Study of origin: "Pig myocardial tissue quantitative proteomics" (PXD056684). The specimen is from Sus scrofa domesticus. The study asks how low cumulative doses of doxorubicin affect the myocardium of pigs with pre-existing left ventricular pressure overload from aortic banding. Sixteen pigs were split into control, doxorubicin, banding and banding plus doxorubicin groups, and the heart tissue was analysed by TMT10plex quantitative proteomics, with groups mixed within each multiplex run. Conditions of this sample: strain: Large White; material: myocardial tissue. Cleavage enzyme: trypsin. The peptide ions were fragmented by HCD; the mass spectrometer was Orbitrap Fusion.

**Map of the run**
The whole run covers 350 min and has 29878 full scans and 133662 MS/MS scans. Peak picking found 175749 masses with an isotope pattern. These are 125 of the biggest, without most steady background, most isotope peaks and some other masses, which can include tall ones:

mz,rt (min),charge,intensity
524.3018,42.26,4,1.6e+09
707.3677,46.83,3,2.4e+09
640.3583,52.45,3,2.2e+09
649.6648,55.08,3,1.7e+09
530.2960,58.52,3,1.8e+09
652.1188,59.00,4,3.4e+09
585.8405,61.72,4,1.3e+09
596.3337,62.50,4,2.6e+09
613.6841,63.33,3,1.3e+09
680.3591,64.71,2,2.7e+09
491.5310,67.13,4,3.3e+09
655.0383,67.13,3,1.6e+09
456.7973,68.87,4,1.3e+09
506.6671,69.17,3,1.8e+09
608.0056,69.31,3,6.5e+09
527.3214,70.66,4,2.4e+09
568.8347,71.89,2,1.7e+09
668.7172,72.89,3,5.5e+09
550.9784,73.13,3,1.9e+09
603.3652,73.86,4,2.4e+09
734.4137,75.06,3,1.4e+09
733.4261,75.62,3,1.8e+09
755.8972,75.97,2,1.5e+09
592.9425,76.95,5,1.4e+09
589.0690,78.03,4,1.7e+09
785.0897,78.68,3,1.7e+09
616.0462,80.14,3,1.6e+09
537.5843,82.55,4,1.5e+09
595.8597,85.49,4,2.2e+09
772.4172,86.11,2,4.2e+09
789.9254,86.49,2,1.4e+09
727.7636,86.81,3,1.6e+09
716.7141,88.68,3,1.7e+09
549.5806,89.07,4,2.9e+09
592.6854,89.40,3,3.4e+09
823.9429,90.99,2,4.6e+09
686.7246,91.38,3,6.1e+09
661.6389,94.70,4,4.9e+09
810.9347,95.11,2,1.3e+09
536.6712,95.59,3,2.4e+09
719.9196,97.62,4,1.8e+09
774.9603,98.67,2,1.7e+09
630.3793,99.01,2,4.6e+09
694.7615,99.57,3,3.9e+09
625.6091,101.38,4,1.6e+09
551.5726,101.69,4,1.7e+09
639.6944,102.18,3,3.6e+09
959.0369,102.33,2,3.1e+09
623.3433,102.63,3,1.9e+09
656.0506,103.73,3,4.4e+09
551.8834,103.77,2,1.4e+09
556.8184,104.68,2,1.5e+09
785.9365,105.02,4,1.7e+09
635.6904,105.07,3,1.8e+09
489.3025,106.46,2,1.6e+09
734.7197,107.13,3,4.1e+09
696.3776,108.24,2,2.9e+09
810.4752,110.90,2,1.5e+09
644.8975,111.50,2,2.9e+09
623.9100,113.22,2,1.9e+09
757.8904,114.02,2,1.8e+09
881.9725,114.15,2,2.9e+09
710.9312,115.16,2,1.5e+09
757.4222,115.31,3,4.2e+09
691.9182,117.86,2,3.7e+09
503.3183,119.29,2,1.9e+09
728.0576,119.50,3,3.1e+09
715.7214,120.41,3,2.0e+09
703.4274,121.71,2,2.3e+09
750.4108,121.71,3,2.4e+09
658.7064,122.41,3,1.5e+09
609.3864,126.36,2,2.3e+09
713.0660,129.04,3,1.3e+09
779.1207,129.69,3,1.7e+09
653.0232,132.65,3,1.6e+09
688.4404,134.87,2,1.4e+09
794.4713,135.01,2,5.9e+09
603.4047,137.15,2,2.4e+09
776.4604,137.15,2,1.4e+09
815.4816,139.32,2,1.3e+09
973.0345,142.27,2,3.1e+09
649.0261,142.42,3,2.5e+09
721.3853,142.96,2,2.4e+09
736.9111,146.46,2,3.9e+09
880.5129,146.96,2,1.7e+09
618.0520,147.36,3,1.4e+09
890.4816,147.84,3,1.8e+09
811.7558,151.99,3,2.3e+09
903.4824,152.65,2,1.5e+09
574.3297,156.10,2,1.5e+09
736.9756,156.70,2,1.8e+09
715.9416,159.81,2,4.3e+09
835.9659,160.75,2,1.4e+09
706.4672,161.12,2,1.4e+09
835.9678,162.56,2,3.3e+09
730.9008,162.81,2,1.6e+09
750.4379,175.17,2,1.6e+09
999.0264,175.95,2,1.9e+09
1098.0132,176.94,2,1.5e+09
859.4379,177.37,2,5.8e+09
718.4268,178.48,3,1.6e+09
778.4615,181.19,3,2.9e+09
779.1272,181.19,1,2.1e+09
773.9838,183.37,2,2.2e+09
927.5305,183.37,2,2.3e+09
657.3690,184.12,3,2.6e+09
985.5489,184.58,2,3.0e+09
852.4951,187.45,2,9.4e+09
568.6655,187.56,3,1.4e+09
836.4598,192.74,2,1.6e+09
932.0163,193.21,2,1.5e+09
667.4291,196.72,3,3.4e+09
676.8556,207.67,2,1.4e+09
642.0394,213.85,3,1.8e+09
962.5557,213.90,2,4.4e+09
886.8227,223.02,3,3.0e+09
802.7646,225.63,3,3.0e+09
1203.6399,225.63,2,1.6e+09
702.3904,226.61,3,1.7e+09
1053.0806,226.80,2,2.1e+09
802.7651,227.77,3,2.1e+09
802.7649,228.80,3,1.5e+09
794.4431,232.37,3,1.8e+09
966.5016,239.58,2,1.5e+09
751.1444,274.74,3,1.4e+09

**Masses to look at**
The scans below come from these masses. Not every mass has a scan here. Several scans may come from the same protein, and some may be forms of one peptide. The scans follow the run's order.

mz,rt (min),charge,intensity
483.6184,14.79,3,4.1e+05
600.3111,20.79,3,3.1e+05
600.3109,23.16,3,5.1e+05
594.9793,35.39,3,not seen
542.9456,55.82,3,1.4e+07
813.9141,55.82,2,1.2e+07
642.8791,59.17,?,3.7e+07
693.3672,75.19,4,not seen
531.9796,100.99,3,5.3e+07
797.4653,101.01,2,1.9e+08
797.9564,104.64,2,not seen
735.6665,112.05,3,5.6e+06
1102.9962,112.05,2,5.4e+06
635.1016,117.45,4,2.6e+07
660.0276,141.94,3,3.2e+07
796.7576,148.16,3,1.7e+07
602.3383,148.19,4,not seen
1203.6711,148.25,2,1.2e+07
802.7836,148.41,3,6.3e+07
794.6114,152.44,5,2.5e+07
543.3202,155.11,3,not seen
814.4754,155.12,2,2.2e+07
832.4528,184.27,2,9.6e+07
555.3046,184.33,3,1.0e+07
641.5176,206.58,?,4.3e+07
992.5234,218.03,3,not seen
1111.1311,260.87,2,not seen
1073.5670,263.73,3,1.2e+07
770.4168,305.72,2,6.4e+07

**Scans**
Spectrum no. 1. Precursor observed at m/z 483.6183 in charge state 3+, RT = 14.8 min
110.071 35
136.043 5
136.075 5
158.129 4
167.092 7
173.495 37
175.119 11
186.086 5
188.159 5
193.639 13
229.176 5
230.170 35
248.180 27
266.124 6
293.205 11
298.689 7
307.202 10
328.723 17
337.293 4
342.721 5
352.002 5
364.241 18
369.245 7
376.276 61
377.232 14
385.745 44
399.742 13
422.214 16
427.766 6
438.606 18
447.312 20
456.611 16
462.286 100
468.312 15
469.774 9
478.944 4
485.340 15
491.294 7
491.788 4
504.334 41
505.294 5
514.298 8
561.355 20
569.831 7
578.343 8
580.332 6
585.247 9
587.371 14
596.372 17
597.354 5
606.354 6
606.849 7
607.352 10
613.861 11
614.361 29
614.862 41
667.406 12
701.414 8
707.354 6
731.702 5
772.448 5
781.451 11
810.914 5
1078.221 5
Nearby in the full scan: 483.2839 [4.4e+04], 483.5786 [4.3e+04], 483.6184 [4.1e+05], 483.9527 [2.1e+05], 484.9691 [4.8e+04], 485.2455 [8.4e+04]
Best candidate: [+229.1629]-RVQANM[+15.9949]GAK[+229.1629]
Confidence: 99%
Protein: Methylmalonate-semialdehyde/malonate-semialdehyde dehydrogenase [acylating], mitochondrial (ALDH6A1, A0A8D1DYX8)
Peak annotations: y1 376.276, y2 447.312, y3 504.334, b1++ 193.639, b2 485.340, b3++ 307.202, b4++ 342.721, b5++ 399.742, y4-CH4SO 587.371, y5-CH4SO 701.414, y6-CH4SO 772.448, b2-NH3 468.312, b3-NH3 596.372, b3-NH3++ 298.689, b4-NH3 667.406, b5-NH3 781.451, prec-CH4SO+++ 462.286, whole tag 230.170

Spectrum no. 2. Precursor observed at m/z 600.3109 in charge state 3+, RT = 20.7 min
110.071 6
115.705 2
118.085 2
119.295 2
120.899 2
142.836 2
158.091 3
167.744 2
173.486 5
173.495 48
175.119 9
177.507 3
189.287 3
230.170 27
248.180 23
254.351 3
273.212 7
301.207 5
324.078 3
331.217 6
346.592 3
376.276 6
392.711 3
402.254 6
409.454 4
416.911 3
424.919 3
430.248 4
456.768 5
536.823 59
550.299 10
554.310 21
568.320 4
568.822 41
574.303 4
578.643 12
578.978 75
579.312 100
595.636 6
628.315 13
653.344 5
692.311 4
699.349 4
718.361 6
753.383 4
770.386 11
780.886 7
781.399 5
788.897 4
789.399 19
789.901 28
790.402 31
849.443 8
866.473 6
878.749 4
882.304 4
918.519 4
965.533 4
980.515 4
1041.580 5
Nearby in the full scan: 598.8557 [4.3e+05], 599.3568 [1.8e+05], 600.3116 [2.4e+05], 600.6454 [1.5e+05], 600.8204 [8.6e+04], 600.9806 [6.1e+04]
Best candidate: [+229.1629]-AEM[+15.9949]DAAVSSC[+57.0215]K[+229.1629]R
Confidence: 90%
Protein: Methylmalonate-semialdehyde/malonate-semialdehyde dehydrogenase [acylating], mitochondrial (ALDH6A1, A0A8D1DYX8)
Peak annotations: y1 175.119, y5 866.473, y6 965.533, y8++ 554.310, b1 301.207, b2 430.248, b4 692.311, y1-NH3 158.091, y5-NH3 849.443, b4-CH4SO 628.315, b5-CH4SO 699.349, b6-CH4SO 770.386, a1 273.212, a2 402.254, prec-CH4SO+++ 578.978, whole tag 230.170, prec-CH4SO+++ isotope 579.312

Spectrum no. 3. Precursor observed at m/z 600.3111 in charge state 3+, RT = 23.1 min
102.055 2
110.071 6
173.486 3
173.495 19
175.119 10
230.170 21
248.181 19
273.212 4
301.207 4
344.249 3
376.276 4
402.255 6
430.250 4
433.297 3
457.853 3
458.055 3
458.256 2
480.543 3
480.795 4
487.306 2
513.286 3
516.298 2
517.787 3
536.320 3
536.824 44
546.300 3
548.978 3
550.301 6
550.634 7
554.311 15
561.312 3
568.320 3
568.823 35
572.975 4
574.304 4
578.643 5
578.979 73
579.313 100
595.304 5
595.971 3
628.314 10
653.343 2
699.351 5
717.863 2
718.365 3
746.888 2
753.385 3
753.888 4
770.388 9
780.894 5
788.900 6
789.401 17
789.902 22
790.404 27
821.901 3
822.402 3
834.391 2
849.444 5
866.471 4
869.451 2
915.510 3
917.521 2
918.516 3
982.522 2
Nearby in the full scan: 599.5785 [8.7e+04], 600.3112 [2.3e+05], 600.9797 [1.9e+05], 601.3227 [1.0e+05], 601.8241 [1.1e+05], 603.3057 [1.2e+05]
The same precursor as scan 2, but 2 min later. Shared peaks include that scan's b1, b2, y1, y5 and y8++.
Best candidate: [+229.1629]-AEM[+15.9949]DAAVSSC[+57.0215]K[+229.1629]R
Confidence: 90%
Protein: Methylmalonate-semialdehyde/malonate-semialdehyde dehydrogenase [acylating], mitochondrial (ALDH6A1, A0A8D1DYX8)
Peak annotations: y1 175.119, y5 866.471, y8++ 554.311, b1 301.207, b2 430.250, b6 834.391, y5-NH3 849.444, b3-CH4SO 513.286, b4-CH4SO 628.314, b5-CH4SO 699.351, b6-CH4SO 770.388, b7-CH4SO 869.451, a1 273.212, a2 402.255, prec-CH4SO+++ 578.979, immonium E 102.055, whole tag 230.170, prec-CH4SO+++ isotope 579.313

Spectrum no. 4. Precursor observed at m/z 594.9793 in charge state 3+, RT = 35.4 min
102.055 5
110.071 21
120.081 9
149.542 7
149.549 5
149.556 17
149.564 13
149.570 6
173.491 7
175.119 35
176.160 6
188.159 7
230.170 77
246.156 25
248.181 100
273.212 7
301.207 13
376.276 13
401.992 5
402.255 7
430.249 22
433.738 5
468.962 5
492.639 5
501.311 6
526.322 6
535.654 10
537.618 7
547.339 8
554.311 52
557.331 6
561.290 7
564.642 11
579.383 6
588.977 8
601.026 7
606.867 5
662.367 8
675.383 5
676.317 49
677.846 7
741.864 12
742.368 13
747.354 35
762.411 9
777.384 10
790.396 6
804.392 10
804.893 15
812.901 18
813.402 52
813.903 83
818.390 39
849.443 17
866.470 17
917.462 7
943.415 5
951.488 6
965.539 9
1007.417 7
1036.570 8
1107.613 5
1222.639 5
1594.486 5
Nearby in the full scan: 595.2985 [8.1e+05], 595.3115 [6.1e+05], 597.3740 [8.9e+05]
Against scan 2, this peptide measures about 15.99 Da lighter. The peaks in common include that scan's b1, b2, y1, y5, y6 and y8++. Shifted by that mass: that scan's b4 to 676.317.
Best candidate: [+229.1629]-AEMDAAVSSC[+57.0215]K[+229.1629]R
Confidence: 99%
Protein: Methylmalonate-semialdehyde/malonate-semialdehyde dehydrogenase [acylating], mitochondrial (ALDH6A1, A0A8D1DYX8)
Peak annotations: y1 175.119, y5 866.470, y5++ 433.738, y6 965.539, y7 1036.570, y8 1107.613, y8++ 554.311, y9 1222.639, y11++ 741.864, b1 301.207, b2 430.249, b3 561.290, b4 676.317, b5 747.354, b6 818.390, b7 917.462, y3-NH3 675.383, y4-NH3 762.411, y5-NH3 849.443, a1 273.212, a2 402.255, a6 790.396, prec-H2O+++ 588.977, immonium E 102.055, whole tag 230.170, y11++ isotope 742.368

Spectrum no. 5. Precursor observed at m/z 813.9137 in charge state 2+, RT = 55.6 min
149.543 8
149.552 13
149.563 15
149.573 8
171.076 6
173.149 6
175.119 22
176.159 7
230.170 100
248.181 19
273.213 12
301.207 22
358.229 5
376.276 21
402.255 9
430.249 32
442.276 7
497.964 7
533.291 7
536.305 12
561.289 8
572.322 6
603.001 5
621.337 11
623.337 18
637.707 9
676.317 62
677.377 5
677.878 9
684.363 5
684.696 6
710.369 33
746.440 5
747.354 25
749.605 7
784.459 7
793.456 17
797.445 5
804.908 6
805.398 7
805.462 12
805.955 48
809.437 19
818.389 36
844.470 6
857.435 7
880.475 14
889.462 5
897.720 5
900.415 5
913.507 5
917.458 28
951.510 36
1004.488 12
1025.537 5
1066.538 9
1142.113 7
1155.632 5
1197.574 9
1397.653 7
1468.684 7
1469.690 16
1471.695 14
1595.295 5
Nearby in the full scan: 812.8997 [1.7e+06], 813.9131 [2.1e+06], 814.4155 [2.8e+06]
Relative to scan 4, the neutral mass is about 156.10 Da lighter. Shared peaks include that scan's b1, b2, b3, b4, b5, b6 and b7. Shifted by that mass: scan 4's y5 to 710.369 (y4 here), y6 to 809.437 (y5 here), y7 to 880.475 (y6 here), y8 to 951.510 (y7 here), y9 to 1066.538 (y8 here).
Best candidate: [+229.1629]-AEMDAAVSSC[+57.0215]K[+229.1629]
Confidence: 99%
Protein: Methylmalonate-semialdehyde/malonate-semialdehyde dehydrogenase [acylating], mitochondrial (ALDH6A1, A0A8D1DYX8)
Peak annotations: y1 376.276, y2 536.305, y3 623.337, y4 710.369, y5 809.437, y6 880.475, y7 951.510, y8 1066.538, y9 1197.574, b1 301.207, b2 430.249, b3 561.289, b4 676.317, b5 747.354, b6 818.389, b7 917.458, b8 1004.488, a1 273.213, a2 402.255, a3 533.291, a7 889.462, prec-H2O++ 804.908, prec-NH3++ 805.398, whole tag 230.170

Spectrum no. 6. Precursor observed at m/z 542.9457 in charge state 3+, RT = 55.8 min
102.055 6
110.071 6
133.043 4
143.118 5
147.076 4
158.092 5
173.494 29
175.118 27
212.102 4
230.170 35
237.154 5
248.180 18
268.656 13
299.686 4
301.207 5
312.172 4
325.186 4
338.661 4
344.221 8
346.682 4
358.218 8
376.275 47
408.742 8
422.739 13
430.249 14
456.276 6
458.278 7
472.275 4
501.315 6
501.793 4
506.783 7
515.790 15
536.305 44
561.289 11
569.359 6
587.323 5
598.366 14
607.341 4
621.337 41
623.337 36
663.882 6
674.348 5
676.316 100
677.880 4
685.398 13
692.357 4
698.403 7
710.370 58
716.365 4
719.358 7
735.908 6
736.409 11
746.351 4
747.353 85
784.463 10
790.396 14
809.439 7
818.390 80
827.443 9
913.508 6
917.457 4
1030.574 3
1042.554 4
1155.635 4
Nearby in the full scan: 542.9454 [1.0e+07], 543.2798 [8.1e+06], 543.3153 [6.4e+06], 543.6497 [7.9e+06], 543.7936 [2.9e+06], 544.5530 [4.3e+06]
Same neutral mass as scan 5, at another charge and at about the same time. The peaks in common include that scan's b5, b6, b7, y1, y2, y3, y4 and y5.
Best candidate: [+229.1629]-AEMDAAVSSC[+57.0215]K[+229.1629]
Confidence: 99%
Protein: Methylmalonate-semialdehyde/malonate-semialdehyde dehydrogenase [acylating], mitochondrial (ALDH6A1, A0A8D1DYX8)
Peak annotations: y1 376.275, y2 536.305, y2++ 268.656, y3 623.337, y3++ 312.172, y4 710.370, y5 809.439, b1 301.207, b2 430.249, b3 561.289, b4 676.316, b5 747.353, b6 818.390, b7 917.457, y4-H2O 692.357, y4-H2O++ 346.682, a5 719.358, a6 790.396, immonium E 102.055, immonium C(cam) 133.043, whole tag 230.170

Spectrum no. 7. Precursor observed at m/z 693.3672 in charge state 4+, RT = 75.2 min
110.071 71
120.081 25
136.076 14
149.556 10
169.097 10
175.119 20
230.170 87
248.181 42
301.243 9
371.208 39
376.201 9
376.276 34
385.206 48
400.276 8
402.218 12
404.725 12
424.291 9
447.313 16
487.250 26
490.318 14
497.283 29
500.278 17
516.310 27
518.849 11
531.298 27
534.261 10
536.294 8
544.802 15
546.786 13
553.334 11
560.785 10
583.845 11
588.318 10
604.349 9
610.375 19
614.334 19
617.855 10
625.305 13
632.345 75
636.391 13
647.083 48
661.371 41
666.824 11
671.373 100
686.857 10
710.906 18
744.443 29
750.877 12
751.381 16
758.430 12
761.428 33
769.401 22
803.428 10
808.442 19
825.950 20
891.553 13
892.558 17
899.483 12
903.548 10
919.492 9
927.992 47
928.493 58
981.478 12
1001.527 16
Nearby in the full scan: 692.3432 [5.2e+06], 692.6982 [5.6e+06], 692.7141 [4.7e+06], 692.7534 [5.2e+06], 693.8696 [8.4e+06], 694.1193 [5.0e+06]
Best candidate: [+229.1629]-ATETHFGFETVSEEEK[+229.1629]GGK[+229.1629]
Confidence: 99%
Protein: 2-methoxy-6-polyprenyl-1,4-benzoquinol methylase, mitochondrial (COQ5, F1RJK0)
Peak annotations: y1 376.276, y3 490.318, y4++ 424.291, y6++ 553.334, y7++ 617.855, y8++ 661.371, y9++ 710.906, y10++ 761.428, y11++ 825.950, y12++ 899.483, y13++ 927.992, y14++ 1001.527, b3 531.298, b4 632.345, b5 769.401, b5++ 385.206, b7++ 487.250, b8++ 560.785, b9++ 625.305, b4-H2O 614.334, b5-H2O++ 376.201, b10-H2O++ 666.824, a4 604.349, immonium H 110.071, immonium F 120.081, whole tag 230.170, y13++ isotope 928.493

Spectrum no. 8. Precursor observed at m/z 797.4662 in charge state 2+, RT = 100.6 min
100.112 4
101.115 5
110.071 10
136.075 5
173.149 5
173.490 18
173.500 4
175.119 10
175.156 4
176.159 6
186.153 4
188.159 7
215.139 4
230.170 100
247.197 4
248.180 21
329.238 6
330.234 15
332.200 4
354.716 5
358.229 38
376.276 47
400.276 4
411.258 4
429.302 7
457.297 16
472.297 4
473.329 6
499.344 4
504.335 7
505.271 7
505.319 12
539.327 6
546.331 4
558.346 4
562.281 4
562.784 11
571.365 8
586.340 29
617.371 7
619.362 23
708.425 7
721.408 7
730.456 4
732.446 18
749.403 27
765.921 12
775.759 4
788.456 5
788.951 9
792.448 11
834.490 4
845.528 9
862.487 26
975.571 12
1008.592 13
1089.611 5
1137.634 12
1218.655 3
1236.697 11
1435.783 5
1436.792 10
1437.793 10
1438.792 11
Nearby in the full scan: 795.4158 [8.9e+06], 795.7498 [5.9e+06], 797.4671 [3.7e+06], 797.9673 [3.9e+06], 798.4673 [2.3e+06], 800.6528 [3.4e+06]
Best candidate: [+229.1629]-QVEYLINEK[+229.1629]
Confidence: 99%
Protein: Aspartate aminotransferase, cytoplasmic (GOT1, P00503)
Peak annotations: y1 376.276, y2 505.319, y3 619.362, y4 732.446, y5 845.528, y6 1008.592, y7 1137.634, y8 1236.697, b1 358.229, b2 457.297, b3 586.340, b4 749.403, b5 862.487, b6 975.571, b7 1089.611, b8 1218.655, a1 330.234, a2 429.302, a3 558.346, a4 721.408, a5 834.490, prec-H2O++ 788.456, prec-NH3++ 788.951, immonium Y 136.075, whole tag 230.170

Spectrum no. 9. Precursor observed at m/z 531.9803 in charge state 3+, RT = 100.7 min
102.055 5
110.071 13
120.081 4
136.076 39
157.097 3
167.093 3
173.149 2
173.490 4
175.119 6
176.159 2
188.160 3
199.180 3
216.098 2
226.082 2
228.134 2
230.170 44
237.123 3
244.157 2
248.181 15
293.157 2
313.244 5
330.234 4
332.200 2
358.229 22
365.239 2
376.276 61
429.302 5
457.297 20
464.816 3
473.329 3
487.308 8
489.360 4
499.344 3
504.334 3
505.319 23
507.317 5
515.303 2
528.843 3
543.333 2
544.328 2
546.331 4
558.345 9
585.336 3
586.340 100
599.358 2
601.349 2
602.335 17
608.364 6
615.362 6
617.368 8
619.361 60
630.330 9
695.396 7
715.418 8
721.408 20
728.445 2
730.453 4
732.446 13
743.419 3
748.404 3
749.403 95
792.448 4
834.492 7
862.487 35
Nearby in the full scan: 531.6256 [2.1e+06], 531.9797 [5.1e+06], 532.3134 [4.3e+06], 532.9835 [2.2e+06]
The same neutral mass as scan 8, at another charge and at about the same time. Recurring here: scan 8's b2, b3, b4, b5, y1, y2, y3 and y4.
Best candidate: [+229.1629]-QVEYLINEK[+229.1629]
Confidence: 99%
Protein: Aspartate aminotransferase, cytoplasmic (GOT1, P00503)
Peak annotations: y1 376.276, y2 505.319, y3 619.361, y4 732.446, b1 358.229, b2 457.297, b3 586.340, b4 749.403, b5 862.487, y2-H2O 487.308, y2-H2O++ 244.157, y3-H2O 601.349, y3-NH3 602.335, y4-NH3 715.418, a1 330.234, a2 429.302, a3 558.345, a4 721.408, a5 834.492, int IN 228.134, immonium E 102.055, immonium Y 136.076, whole tag 230.170

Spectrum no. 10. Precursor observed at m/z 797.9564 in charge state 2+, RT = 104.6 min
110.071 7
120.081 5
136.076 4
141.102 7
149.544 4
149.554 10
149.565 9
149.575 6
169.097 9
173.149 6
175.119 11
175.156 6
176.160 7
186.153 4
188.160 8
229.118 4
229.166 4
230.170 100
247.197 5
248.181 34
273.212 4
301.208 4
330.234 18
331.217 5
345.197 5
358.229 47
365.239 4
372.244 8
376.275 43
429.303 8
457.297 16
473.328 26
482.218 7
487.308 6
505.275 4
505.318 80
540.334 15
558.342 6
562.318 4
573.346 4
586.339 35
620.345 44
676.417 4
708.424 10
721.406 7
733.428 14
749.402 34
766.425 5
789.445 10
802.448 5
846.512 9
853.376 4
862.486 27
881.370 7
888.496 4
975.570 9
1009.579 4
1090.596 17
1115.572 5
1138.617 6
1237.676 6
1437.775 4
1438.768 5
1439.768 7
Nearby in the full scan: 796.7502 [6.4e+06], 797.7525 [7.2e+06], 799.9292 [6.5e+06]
Against scan 9, the neutral mass is about 0.98 Da heavier. Shared peaks include scan 9's b1, b2, b3, b4, b5, y1 and y2. Moved by the same mass: scan 9's y3 to 620.345, y4 to 733.428.
Best candidate: [+229.1629]-QVEYLIN[+0.9840]EK[+229.1629]
Confidence: 99%
Protein: Aspartate aminotransferase, cytoplasmic (GOT1, P00503)
Peak annotations: y1 376.275, y2 505.318, y3 620.345, y4 733.428, y5 846.512, y6 1009.579, y7 1138.617, y8 1237.676, b1 358.229, b2 457.297, b3 586.339, b4 749.402, b5 862.486, b6 975.570, b7 1090.596, y2-H2O 487.308, a1 330.234, a2 429.303, a3 558.342, a4 721.406, prec-NH3++ 789.445, int VE 229.118, immonium Y 136.076, whole tag 230.170

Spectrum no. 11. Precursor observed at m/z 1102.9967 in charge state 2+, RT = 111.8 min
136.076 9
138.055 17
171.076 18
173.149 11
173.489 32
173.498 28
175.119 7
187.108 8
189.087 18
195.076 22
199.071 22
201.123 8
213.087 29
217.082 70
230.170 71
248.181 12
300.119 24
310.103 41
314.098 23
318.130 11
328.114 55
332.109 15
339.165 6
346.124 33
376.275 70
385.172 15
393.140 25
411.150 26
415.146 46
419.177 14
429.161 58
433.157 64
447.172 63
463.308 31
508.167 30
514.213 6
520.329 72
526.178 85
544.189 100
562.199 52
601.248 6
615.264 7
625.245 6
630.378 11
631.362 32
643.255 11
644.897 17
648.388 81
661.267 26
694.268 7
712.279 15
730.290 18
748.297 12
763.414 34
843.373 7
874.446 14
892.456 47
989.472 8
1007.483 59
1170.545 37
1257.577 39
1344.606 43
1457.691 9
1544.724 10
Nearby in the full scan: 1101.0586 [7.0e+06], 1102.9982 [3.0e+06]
Best candidate: [+42.0106]-STDTDVSLSSYDEDQGSK[+229.1629]
Confidence: 99%
Protein: HIG1 hypoxia inducible domain family member 1A (HIGD1A, A0A8D0W5D7)
Peak annotations: y1 376.275, y2 463.308, y3 520.329, y4 648.388, y5 763.414, y6 892.456, y7 1007.483, y8 1170.545, y9 1257.577, y10 1344.606, y11 1457.691, y12 1544.724, b3 346.124, b4 447.172, b5 562.199, b6 661.267, b7 748.297, y4-H2O 630.378, y4-NH3 631.362, y6-H2O 874.446, y7-H2O 989.472, b2-H2O 213.087, b3-H2O 328.114, b4-H2O 429.161, b5-H2O 544.189, b6-H2O 643.255, b7-H2O 730.290, b8-H2O 843.373, a3 318.130, a4 419.177, int VS 187.108, int TD-CO 189.087, int TD-H2O 199.071, int SL 201.123, int TD 217.082, int DTD-H2O 314.098, int DTD 332.109, int TDTD 433.157, immonium Y 136.076, whole tag 230.170

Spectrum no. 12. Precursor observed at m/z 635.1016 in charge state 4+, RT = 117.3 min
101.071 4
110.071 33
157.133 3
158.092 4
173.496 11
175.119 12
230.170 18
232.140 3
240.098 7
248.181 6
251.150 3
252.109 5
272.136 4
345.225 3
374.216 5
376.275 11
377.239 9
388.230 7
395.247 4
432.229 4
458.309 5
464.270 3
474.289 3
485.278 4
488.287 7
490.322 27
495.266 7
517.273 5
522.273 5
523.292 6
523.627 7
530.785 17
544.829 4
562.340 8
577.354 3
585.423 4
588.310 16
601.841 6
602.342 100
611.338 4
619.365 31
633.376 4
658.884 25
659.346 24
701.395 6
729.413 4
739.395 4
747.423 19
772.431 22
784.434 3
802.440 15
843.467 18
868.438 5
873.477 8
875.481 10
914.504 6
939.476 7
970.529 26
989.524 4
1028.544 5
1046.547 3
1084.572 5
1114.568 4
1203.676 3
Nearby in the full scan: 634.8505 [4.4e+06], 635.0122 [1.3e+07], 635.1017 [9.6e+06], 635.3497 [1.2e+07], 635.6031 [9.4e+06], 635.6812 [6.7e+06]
Best candidate: [+229.1629]-SDK[+229.1629]WIDIHNPATNELIGR
Confidence: 99%
Protein: Methylmalonate-semialdehyde/malonate-semialdehyde dehydrogenase [acylating], mitochondrial (ALDH6A1, A0A8D1DYX8)
Peak annotations: y1 175.119, y2 232.140, y3 345.225, y4 458.309, y6 701.395, y7 802.440, y8 873.477, y9 970.529, y10 1084.572, b2 432.229, b3++ 395.247, b4++ 488.287, b5++ 544.829, b6 1203.676, b6++ 602.342, b7++ 658.884, b8+++ 485.278, b9++ 784.434, b9+++ 523.292, y1-NH3 158.092, y12-NH3++ 659.346, int IH 251.150, int HN 252.109, immonium H 110.071, whole tag 230.170, b9+++ isotope 523.627
Another precursor seems to contribute: [+229.1629]-FLEQQNAALAAEVNR (3+, m/z 635.01): y3 388.230, b2 490.322, y4 517.273, y5 588.310, b3 619.365, b4 747.423, y7 772.431, y8 843.467, b5 875.481, y9 914.504, b6 989.524, y10 1028.544

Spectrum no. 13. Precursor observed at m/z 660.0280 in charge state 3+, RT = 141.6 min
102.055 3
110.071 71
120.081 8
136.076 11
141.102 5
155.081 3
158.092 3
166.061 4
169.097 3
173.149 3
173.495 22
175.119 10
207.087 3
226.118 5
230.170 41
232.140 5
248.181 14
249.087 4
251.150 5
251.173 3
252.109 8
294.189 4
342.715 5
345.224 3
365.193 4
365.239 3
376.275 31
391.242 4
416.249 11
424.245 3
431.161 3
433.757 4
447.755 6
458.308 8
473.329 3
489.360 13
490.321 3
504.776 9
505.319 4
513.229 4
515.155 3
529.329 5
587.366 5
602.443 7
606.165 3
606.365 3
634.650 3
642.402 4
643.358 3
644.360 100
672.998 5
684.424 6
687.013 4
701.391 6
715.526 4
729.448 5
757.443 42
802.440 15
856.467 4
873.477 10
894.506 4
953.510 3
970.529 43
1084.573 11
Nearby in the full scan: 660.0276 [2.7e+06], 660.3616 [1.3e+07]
Relative to scan 12, the neutral mass is about 559.32 Da lighter. Shared peaks include scan 12's y2, y3, y4, y6, y7, y8, y9 and y10. Shifted by that mass, divided by the ion's charge: scan 12's b6 to 644.360 (b3 here), b9++ to 504.776 (b6++ here).
Best candidate: [+229.1629]-WIDIHNPATNELIGR
Confidence: 99%
Protein: Methylmalonate-semialdehyde/malonate-semialdehyde dehydrogenase [acylating], mitochondrial (ALDH6A1, A0A8D1DYX8)
Peak annotations: y1 175.119, y2 232.140, y3 345.224, y4 458.308, y6 701.391, y7 802.440, y8 873.477, y9 970.529, y10 1084.573, b1 416.249, b2 529.329, b3 644.360, b4 757.443, b5 894.506, b5++ 447.755, b6++ 504.776, y1-NH3 158.092, y9-NH3 953.510, a4 729.448, int PA-CO 141.102, int PA 169.097, int IH 251.150, int HN 252.109, int IHN 365.193, int PATNE 513.229, immonium E 102.055, immonium H 110.071, whole tag 230.170

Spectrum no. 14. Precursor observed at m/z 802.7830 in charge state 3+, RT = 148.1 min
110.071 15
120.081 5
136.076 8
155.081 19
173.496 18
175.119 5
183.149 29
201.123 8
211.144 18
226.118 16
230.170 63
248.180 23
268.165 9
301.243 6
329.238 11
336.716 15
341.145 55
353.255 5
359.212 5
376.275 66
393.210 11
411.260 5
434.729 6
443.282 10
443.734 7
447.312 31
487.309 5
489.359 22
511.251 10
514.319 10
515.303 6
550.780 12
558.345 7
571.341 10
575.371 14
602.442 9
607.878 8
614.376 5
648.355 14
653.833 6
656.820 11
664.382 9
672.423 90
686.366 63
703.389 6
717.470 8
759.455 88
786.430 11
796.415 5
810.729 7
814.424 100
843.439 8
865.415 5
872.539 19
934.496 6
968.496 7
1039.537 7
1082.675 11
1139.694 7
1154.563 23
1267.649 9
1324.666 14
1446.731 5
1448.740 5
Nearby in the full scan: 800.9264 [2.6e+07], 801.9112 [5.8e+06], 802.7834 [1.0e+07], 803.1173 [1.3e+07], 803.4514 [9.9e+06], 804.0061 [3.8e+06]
Best candidate: [+229.1629]-VNAGDQPGADLGPLISPQAK[+229.1629]
Confidence: 99%
Protein: Methylmalonate-semialdehyde/malonate-semialdehyde dehydrogenase [acylating], mitochondrial (ALDH6A1, A0A8D1DYX8)
Peak annotations: y1 376.275, y2 447.312, y3 575.371, y4 672.423, y4++ 336.716, y5 759.455, y6 872.539, y8 1082.675, y9 1139.694, b1 329.238, b2 443.282, b3 514.319, b4 571.341, b5 686.366, b6 814.424, b8 968.496, b9 1039.537, b10 1154.563, b11 1267.649, b12 1324.666, y3-NH3 558.345, b6-H2O 796.415, a1 301.243, a6 786.430, int PG 155.081, int PL-CO 183.149, int IS 201.123, int PL 211.144, int QP 226.118, int LGP 268.165, int DQP 341.145, int PLIS 411.260, int PGADLG 511.251, whole tag 230.170

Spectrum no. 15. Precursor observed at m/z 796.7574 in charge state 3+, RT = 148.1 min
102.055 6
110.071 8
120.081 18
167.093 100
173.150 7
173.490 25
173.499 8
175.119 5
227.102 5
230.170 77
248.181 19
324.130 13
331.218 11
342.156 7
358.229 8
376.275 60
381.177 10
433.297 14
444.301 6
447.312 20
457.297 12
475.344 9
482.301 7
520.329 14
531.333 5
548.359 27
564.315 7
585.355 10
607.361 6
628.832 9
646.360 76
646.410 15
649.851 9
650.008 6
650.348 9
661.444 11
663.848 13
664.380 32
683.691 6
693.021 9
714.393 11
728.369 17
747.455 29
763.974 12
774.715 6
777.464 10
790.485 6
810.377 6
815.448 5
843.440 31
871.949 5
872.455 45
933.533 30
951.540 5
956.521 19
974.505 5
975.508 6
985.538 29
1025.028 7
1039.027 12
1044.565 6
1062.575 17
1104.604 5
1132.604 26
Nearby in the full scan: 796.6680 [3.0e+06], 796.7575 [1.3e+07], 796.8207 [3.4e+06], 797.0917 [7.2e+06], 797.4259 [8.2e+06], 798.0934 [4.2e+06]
Best candidate: [+229.1629]-TLSDPELFH[+57.0215]EWTGNVK[+229.1629]
Confidence: 90%
Protein: Aspartate aminotransferase, cytoplasmic (GOT1, P00503)
Peak annotations: y1 376.275, y2 475.344, y4 646.410, y5 747.455, y6 933.533, y7 1062.575, y8++ 628.832, b1 331.218, b2 444.301, b3 531.333, b4 646.360, b6 872.455, b7 985.538, b8 1132.604, b9++ 663.848, b10++ 728.369, y7-H2O 1044.565, int PE 227.102, int H[+57.0215]E 324.130, int FH[+57.0215] 342.156, int PELFH[+57.0215]E 810.377, immonium E 102.055, immonium H 110.071, immonium F 120.081, whole tag 230.170

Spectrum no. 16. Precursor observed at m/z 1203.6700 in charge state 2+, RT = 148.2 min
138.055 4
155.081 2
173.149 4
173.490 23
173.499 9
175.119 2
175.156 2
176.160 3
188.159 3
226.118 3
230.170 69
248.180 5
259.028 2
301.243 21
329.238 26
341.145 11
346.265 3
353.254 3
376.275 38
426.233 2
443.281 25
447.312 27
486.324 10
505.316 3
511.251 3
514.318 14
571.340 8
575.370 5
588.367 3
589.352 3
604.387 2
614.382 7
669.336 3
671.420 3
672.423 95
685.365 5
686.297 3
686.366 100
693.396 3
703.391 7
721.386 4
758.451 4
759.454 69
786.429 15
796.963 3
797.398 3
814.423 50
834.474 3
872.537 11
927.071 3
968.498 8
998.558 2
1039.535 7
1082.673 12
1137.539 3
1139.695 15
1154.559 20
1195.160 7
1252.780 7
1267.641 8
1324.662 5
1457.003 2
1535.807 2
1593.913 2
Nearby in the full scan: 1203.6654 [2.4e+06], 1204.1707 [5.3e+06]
Same neutral mass as scan 14, at another charge and at about the same time. The peaks in common include scan 14's y1, y2, y3, y4, y5, y6, y8 and y9.
Best candidate: [+229.1629]-VNAGDQPGADLGPLISPQAK[+229.1629]
Confidence: 99%
Protein: Methylmalonate-semialdehyde/malonate-semialdehyde dehydrogenase [acylating], mitochondrial (ALDH6A1, A0A8D1DYX8)
Peak annotations: y1 376.275, y2 447.312, y3 575.370, y4 672.423, y5 759.454, y6 872.537, y8 1082.673, y9 1139.695, y10 1252.780, y14++ 796.963, b1 329.238, b2 443.281, b3 514.318, b4 571.340, b5 686.366, b6 814.423, b8 968.498, b9 1039.535, b10 1154.559, b11 1267.641, b12 1324.662, b5-NH3 669.336, b6-NH3 797.398, b10-NH3 1137.539, a1 301.243, a3 486.324, a6 786.429, prec-NH3++ 1195.160, int PG 155.081, int QP 226.118, int DQP 341.145, int ISPQ 426.233, int PGADLG 511.251, whole tag 230.170

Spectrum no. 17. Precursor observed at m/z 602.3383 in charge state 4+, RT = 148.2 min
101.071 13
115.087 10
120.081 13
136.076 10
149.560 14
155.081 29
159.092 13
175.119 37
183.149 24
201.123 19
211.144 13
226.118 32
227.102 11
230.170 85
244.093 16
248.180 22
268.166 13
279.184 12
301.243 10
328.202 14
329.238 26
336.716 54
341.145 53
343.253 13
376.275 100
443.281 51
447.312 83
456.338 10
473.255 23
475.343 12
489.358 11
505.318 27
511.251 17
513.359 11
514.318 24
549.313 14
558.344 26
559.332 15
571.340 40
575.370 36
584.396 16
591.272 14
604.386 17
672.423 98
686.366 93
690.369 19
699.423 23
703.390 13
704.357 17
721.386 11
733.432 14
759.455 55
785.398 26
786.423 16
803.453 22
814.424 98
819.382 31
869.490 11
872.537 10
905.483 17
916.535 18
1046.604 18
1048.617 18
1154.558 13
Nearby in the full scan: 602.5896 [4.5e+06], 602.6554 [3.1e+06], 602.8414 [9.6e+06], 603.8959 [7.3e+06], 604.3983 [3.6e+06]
The same neutral mass as scan 16, in a different charge state and at about the same time. The peaks in common include scan 16's b6, b10, y1, y2, y3, y4, y5 and y6.
Best candidate: [+229.1629]-VNAGDQPGADLGPLISPQAK[+229.1629]
Confidence: 99%
Protein: Methylmalonate-semialdehyde/malonate-semialdehyde dehydrogenase [acylating], mitochondrial (ALDH6A1, A0A8D1DYX8)
Peak annotations: y1 376.275, y2 447.312, y3 575.370, y4 672.423, y4++ 336.716, y5 759.455, y6 872.537, b1 329.238, b2 443.281, b3 514.318, b4 571.340, b5 686.366, b6 814.424, b10 1154.558, y3-NH3 558.344, y4-NH3++ 328.202, a1 301.243, int PG 155.081, int PL-CO 183.149, int IS 201.123, int PL 211.144, int QP 226.118, int DQ 244.093, int LGP 268.166, int DQP 341.145, int PGADLG 511.251, immonium Q 101.071, whole tag 230.170

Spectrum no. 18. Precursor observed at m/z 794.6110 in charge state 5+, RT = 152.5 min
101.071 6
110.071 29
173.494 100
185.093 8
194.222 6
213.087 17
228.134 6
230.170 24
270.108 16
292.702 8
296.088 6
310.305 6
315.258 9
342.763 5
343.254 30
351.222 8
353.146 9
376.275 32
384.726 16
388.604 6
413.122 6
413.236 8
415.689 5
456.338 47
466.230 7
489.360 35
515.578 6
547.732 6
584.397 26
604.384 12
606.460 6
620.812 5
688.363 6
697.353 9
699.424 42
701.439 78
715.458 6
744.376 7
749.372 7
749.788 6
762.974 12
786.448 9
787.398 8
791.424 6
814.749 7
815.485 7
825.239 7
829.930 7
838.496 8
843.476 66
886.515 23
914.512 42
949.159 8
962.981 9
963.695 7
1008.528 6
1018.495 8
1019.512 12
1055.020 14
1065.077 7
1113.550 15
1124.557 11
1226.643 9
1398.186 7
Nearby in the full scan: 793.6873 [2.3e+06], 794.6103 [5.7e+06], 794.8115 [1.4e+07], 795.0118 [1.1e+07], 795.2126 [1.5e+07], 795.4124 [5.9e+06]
Best candidate: [+229.1629]-LLQDSGAPDGTLNVIHGQHEAVNFIC[+57.0215]DHPDIK[+229.1629]
Confidence: 99%
Protein: Methylmalonate-semialdehyde/malonate-semialdehyde dehydrogenase [acylating], mitochondrial (ALDH6A1, A0A8D1DYX8)
Peak annotations: y1 376.275, y2 489.360, y3 604.384, y4 701.439, y4++ 351.222, y5 838.496, y7 1113.550, y8 1226.643, y10++ 744.376, y16++ 1055.020, y17+++ 749.372, b1 343.254, b2 456.338, b3 584.397, b4 699.424, b5 786.448, b6 843.476, b7 914.512, a1 315.258, a6 815.485, a7 886.515, int PD-CO 185.093, int PD 213.087, int LN 228.134, int PDG 270.108, int C[+57.0215]DH 413.122, immonium Q 101.071, immonium H 110.071, whole tag 230.170

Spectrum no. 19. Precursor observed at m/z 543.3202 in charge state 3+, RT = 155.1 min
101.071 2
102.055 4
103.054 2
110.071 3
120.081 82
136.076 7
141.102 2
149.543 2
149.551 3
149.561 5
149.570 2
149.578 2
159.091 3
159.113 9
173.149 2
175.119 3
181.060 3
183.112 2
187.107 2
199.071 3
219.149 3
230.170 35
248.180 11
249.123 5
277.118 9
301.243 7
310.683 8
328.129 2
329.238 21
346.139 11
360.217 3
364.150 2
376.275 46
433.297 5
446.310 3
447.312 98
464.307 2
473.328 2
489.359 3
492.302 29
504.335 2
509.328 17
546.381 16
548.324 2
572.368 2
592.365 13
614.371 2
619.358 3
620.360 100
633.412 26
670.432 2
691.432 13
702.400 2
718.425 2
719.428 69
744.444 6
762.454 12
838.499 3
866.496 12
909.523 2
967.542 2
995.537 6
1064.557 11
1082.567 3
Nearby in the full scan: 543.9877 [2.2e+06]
Best candidate: [+229.1629]-VYQVFESVAK[+229.1629]
Confidence: 99%
Protein: 2-methoxy-6-polyprenyl-1,4-benzoquinol methylase, mitochondrial (COQ5, F1RJK0)
Peak annotations: y1 376.275, y2 447.312, y3 546.381, y4 633.412, y5 762.454, y6 909.523, b1 329.238, b2 492.302, b3 620.360, b4 719.428, b5 866.496, b6 995.537, b7 1082.567, y5-H2O 744.444, b4-NH3 702.400, b7-H2O 1064.557, a1 301.243, a2 464.307, a3 592.365, a4 691.432, a5 838.499, a6 967.542, int SV-CO 159.113, int SV 187.107, int FE-CO 249.123, int FE 277.118, int FES-H2O 346.139, int FES 364.150, immonium Q 101.071, immonium E 102.055, immonium F 120.081, immonium Y 136.076, whole tag 230.170

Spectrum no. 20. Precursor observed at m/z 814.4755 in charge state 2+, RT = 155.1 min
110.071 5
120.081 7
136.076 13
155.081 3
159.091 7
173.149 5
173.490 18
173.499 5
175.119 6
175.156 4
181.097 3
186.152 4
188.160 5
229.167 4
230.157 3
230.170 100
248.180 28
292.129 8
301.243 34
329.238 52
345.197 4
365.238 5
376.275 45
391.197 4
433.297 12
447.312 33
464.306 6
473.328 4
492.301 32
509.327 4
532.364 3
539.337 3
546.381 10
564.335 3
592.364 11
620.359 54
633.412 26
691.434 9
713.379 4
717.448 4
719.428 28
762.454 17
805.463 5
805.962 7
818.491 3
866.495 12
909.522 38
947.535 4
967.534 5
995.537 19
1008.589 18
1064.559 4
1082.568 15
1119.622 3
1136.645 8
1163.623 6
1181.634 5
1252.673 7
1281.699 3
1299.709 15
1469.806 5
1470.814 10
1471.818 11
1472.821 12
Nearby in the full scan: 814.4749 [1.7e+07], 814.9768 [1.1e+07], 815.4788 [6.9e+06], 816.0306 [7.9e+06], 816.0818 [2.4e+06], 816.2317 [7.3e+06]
The same neutral mass as scan 19, in a different charge state and at about the same time. Recurring here: scan 19's b6, b7, y1, y2, y3, y4, y5 and y6.
Best candidate: [+229.1629]-VYQVFESVAK[+229.1629]
Confidence: 99%
Protein: 2-methoxy-6-polyprenyl-1,4-benzoquinol methylase, mitochondrial (COQ5, F1RJK0)
Peak annotations: y1 376.275, y2 447.312, y3 546.381, y4 633.412, y5 762.454, y6 909.522, y7 1008.589, y8 1136.645, y9 1299.709, b1 329.238, b2 492.301, b3 620.359, b4 719.428, b5 866.495, b6 995.537, b7 1082.568, b8 1181.634, b9 1252.673, y8-NH3 1119.622, y9-H2O 1281.699, b7-H2O 1064.559, b8-H2O 1163.623, a1 301.243, a2 464.306, a3 592.364, a4 691.434, prec-H2O++ 805.463, prec-NH3++ 805.962, int YQ 292.129, int YQV 391.197, immonium F 120.081, immonium Y 136.076, whole tag 230.170

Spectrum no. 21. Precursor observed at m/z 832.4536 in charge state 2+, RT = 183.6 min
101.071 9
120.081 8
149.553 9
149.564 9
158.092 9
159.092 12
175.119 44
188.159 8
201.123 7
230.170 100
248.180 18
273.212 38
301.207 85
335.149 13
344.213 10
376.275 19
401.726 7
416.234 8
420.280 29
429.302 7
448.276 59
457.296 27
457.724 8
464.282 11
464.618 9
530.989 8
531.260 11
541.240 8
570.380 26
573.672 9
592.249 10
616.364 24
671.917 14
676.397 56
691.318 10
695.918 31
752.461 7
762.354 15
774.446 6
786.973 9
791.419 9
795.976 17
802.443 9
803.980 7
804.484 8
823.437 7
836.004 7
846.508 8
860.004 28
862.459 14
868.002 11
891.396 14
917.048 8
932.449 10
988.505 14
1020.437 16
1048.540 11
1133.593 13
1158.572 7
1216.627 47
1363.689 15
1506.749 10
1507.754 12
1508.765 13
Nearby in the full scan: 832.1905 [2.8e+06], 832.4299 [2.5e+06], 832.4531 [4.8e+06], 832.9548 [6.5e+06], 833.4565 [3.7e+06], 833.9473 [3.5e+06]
Best candidate: [+229.1629]-AFPAWADTSILSR
Confidence: 99%
Protein: Methylmalonate-semialdehyde/malonate-semialdehyde dehydrogenase [acylating], mitochondrial (ALDH6A1, A0A8D1DYX8)
Peak annotations: y1 175.119, y6 676.397, y7 791.419, y8 862.459, y9 1048.540, y11 1216.627, y12 1363.689, b1 301.207, b2 448.276, b4 616.364, b5 802.443, b7 988.505, y1-NH3 158.092, b9-H2O 1158.572, a1 273.212, a2 420.280, a5 774.446, int SI 201.123, int PAWAD 541.240, immonium F 120.081, immonium W 159.092, whole tag 230.170

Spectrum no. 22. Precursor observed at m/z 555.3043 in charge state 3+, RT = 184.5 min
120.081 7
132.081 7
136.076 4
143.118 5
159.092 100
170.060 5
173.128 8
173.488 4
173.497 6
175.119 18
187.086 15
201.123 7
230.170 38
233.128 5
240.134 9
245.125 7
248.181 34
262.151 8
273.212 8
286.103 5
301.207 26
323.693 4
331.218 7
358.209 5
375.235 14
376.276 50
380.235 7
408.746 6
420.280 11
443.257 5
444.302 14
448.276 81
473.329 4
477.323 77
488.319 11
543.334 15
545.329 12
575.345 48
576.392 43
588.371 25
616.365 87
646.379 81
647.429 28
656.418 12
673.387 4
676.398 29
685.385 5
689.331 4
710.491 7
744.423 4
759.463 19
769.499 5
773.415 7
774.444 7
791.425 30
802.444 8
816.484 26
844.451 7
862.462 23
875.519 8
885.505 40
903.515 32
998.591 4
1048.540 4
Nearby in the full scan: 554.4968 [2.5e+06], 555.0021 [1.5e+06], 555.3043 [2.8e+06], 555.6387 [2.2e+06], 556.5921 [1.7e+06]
The same neutral mass as scan 21, at another charge. Recurring here: that scan's b2, b4, b5, y1, y6, y7, y8 and y9.
Best candidate: [+229.1629]-AFPAWADTSILSR
Confidence: 99%
Protein: Methylmalonate-semialdehyde/malonate-semialdehyde dehydrogenase [acylating], mitochondrial (ALDH6A1, A0A8D1DYX8)
Peak annotations: y1 175.119, y2 262.151, y3 375.235, y4 488.319, y5 575.345, y6 676.398, y7 791.425, y8 862.462, y9 1048.540, b1 301.207, b2 448.276, b3 545.329, b4 616.365, b5 802.444, y2-NH3 245.125, y3-NH3 358.209, y7-H2O 773.415, y8-H2O 844.451, a1 273.212, a2 420.280, a4 588.371, a5 774.444, int SI-CO 173.128, int SI 201.123, immonium F 120.081, immonium W 159.092, whole tag 230.170
Another precursor seems to contribute: [+229.1629]-TLMALGSLAVTK[+229.1629] (3+, m/z 555.01): y1 376.276, b2 444.302, y2 477.323, y3 576.392, b4 646.379, y4 647.429, b5 759.463, b6 816.484, b7 903.515

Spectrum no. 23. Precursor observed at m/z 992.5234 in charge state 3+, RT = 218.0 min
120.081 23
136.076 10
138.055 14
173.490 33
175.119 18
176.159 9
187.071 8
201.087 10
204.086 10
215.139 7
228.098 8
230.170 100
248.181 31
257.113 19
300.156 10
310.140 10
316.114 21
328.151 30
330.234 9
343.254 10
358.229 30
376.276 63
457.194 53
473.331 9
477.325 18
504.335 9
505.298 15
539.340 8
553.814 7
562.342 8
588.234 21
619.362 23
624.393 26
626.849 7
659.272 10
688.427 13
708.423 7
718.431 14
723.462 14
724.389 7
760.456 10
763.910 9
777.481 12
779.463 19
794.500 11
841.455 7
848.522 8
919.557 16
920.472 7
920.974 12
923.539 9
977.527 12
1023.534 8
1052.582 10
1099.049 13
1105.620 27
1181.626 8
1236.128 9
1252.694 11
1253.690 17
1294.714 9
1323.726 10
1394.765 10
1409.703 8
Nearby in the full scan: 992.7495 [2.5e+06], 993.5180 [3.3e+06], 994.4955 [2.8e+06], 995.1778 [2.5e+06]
Best candidate: [+229.1629]-QFPSQEEFK[+229.1629]EMIEDAGFQK[+229.1629]
Confidence: 90%
Protein: 2-methoxy-6-polyprenyl-1,4-benzoquinol methylase, mitochondrial (COQ5, F1RJK0)
Peak annotations: y1 376.276, y2 504.335, y4 708.423, y5 779.463, y7 1023.534, y17++ 1236.128, b1 358.229, b2 505.298, b11++ 920.472, b14++ 1099.049, a1 330.234, int EDA 316.114, immonium F 120.081, whole tag 230.170, b11++ isotope 920.974

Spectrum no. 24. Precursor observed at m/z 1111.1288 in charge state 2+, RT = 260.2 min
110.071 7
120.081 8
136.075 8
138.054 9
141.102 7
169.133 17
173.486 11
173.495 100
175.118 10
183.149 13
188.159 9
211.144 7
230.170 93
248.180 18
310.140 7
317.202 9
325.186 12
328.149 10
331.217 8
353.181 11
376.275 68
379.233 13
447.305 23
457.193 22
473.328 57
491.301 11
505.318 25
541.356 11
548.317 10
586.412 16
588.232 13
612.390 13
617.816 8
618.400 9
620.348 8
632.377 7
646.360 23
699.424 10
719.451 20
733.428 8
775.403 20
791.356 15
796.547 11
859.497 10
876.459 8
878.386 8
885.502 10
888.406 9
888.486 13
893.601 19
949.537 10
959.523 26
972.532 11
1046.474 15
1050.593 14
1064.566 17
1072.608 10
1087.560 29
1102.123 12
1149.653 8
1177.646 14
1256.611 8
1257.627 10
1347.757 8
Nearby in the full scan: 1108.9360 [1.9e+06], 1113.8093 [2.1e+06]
Best candidate: [+229.1629]-VLHEQDVVLK[+100.0160]AVTRER
Confidence: 20%
Alternatives: [+229.1629]-SLM[+15.9949]PRTLESQITLEK[+229.1629] picked at isotope +1, 10%; none of these, 70%
Different peptides fit this precursor.
Protein: Coiled-coil domain-containing protein 57 (A0A8D0Q7S0), if the peptide is right
Peak annotations, taking the likeliest candidate: y1 175.118, y7 959.523, y8 1072.608, b8 1149.653, prec-H2O++ 1102.123, immonium H 110.071, whole tag 230.170

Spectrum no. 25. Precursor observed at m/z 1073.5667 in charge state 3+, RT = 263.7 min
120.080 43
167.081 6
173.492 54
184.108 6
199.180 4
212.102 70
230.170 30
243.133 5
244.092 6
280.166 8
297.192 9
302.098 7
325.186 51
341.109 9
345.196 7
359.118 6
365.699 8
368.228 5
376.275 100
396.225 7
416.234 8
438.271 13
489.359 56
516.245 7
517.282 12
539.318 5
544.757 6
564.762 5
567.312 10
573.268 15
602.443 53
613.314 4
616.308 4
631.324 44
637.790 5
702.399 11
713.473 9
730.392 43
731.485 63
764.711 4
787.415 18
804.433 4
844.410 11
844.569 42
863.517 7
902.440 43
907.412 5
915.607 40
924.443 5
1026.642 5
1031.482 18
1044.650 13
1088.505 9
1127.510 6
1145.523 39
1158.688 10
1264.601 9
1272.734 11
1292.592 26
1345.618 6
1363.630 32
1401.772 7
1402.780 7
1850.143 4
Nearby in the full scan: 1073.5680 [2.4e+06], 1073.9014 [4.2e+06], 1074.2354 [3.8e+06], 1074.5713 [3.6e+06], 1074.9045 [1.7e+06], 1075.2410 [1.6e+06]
Best candidate: unknown

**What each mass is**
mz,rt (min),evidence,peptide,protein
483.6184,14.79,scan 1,[+229.1629]-RVQANM[+15.9949]GAK[+229.1629],ALDH6A1
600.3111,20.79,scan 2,[+229.1629]-AEM[+15.9949]DAAVSSC[+57.0215]K[+229.1629]R,ALDH6A1
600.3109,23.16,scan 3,[+229.1629]-AEM[+15.9949]DAAVSSC[+57.0215]K[+229.1629]R,ALDH6A1
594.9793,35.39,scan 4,[+229.1629]-AEMDAAVSSC[+57.0215]K[+229.1629]R,ALDH6A1
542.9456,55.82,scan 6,[+229.1629]-AEMDAAVSSC[+57.0215]K[+229.1629],ALDH6A1
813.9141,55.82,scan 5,[+229.1629]-AEMDAAVSSC[+57.0215]K[+229.1629],ALDH6A1
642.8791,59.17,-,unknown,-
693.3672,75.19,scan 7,[+229.1629]-ATETHFGFETVSEEEK[+229.1629]GGK[+229.1629],COQ5
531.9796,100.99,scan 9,[+229.1629]-QVEYLINEK[+229.1629],GOT1
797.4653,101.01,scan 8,[+229.1629]-QVEYLINEK[+229.1629],GOT1
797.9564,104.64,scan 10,[+229.1629]-QVEYLIN[+0.9840]EK[+229.1629],GOT1
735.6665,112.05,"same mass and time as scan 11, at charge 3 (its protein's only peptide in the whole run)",[+42.0106]-STDTDVSLSSYDEDQGSK[+229.1629],HIGD1A (rests on one peptide)
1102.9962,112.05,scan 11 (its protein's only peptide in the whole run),[+42.0106]-STDTDVSLSSYDEDQGSK[+229.1629],HIGD1A (rests on one peptide)
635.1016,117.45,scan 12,[+229.1629]-SDK[+229.1629]WIDIHNPATNELIGR,ALDH6A1
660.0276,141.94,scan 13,[+229.1629]-WIDIHNPATNELIGR,ALDH6A1
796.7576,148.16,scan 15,[+229.1629]-TLSDPELFH[+57.0215]EWTGNVK[+229.1629],GOT1
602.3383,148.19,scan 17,[+229.1629]-VNAGDQPGADLGPLISPQAK[+229.1629],ALDH6A1
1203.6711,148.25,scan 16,[+229.1629]-VNAGDQPGADLGPLISPQAK[+229.1629],ALDH6A1
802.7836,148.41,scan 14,[+229.1629]-VNAGDQPGADLGPLISPQAK[+229.1629],ALDH6A1
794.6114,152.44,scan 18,[+229.1629]-LLQDSGAPDGTLNVIHGQHEAVNFIC[+57.0215]DHPDIK[+229.1629],ALDH6A1
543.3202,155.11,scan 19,[+229.1629]-VYQVFESVAK[+229.1629],COQ5
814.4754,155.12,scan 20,[+229.1629]-VYQVFESVAK[+229.1629],COQ5
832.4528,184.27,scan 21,[+229.1629]-AFPAWADTSILSR,ALDH6A1
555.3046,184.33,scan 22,[+229.1629]-AFPAWADTSILSR,ALDH6A1
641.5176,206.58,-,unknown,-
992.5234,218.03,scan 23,[+229.1629]-QFPSQEEFK[+229.1629]EMIEDAGFQK[+229.1629],COQ5
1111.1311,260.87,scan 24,[+229.1629]-VLHEQDVVLK[+100.0160]AVTRER (only a guess),"Coiled-coil domain-containing protein 57 (A0A8D0Q7S0), if the peptide is right"
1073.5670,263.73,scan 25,unknown,-
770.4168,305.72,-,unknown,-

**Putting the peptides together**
- Scans 1, 2, 3, 4, 5, 6, 12, 13, 14, 16, 17, 18, 21 and 22: 8 peptides of Methylmalonate-semialdehyde/malonate-semialdehyde dehydrogenase [acylating], mitochondrial (ALDH6A1, A0A8D1DYX8). These scans cover residues 52-69, 76-100, 223-254, 278-286 and 344-363 of its 534 residues.
- Scans 7, 19, 20 and 23: 3 peptides of 2-methoxy-6-polyprenyl-1,4-benzoquinol methylase, mitochondrial (COQ5, F1RJK0). These scans cover residues 75-103 and 316-334 of its 353 residues.
- Scans 8, 9, 10 and 15: 2 peptides of Aspartate aminotransferase, cytoplasmic (GOT1, P00503). These scans cover residues 310-325 and 370-378 of its 413 residues.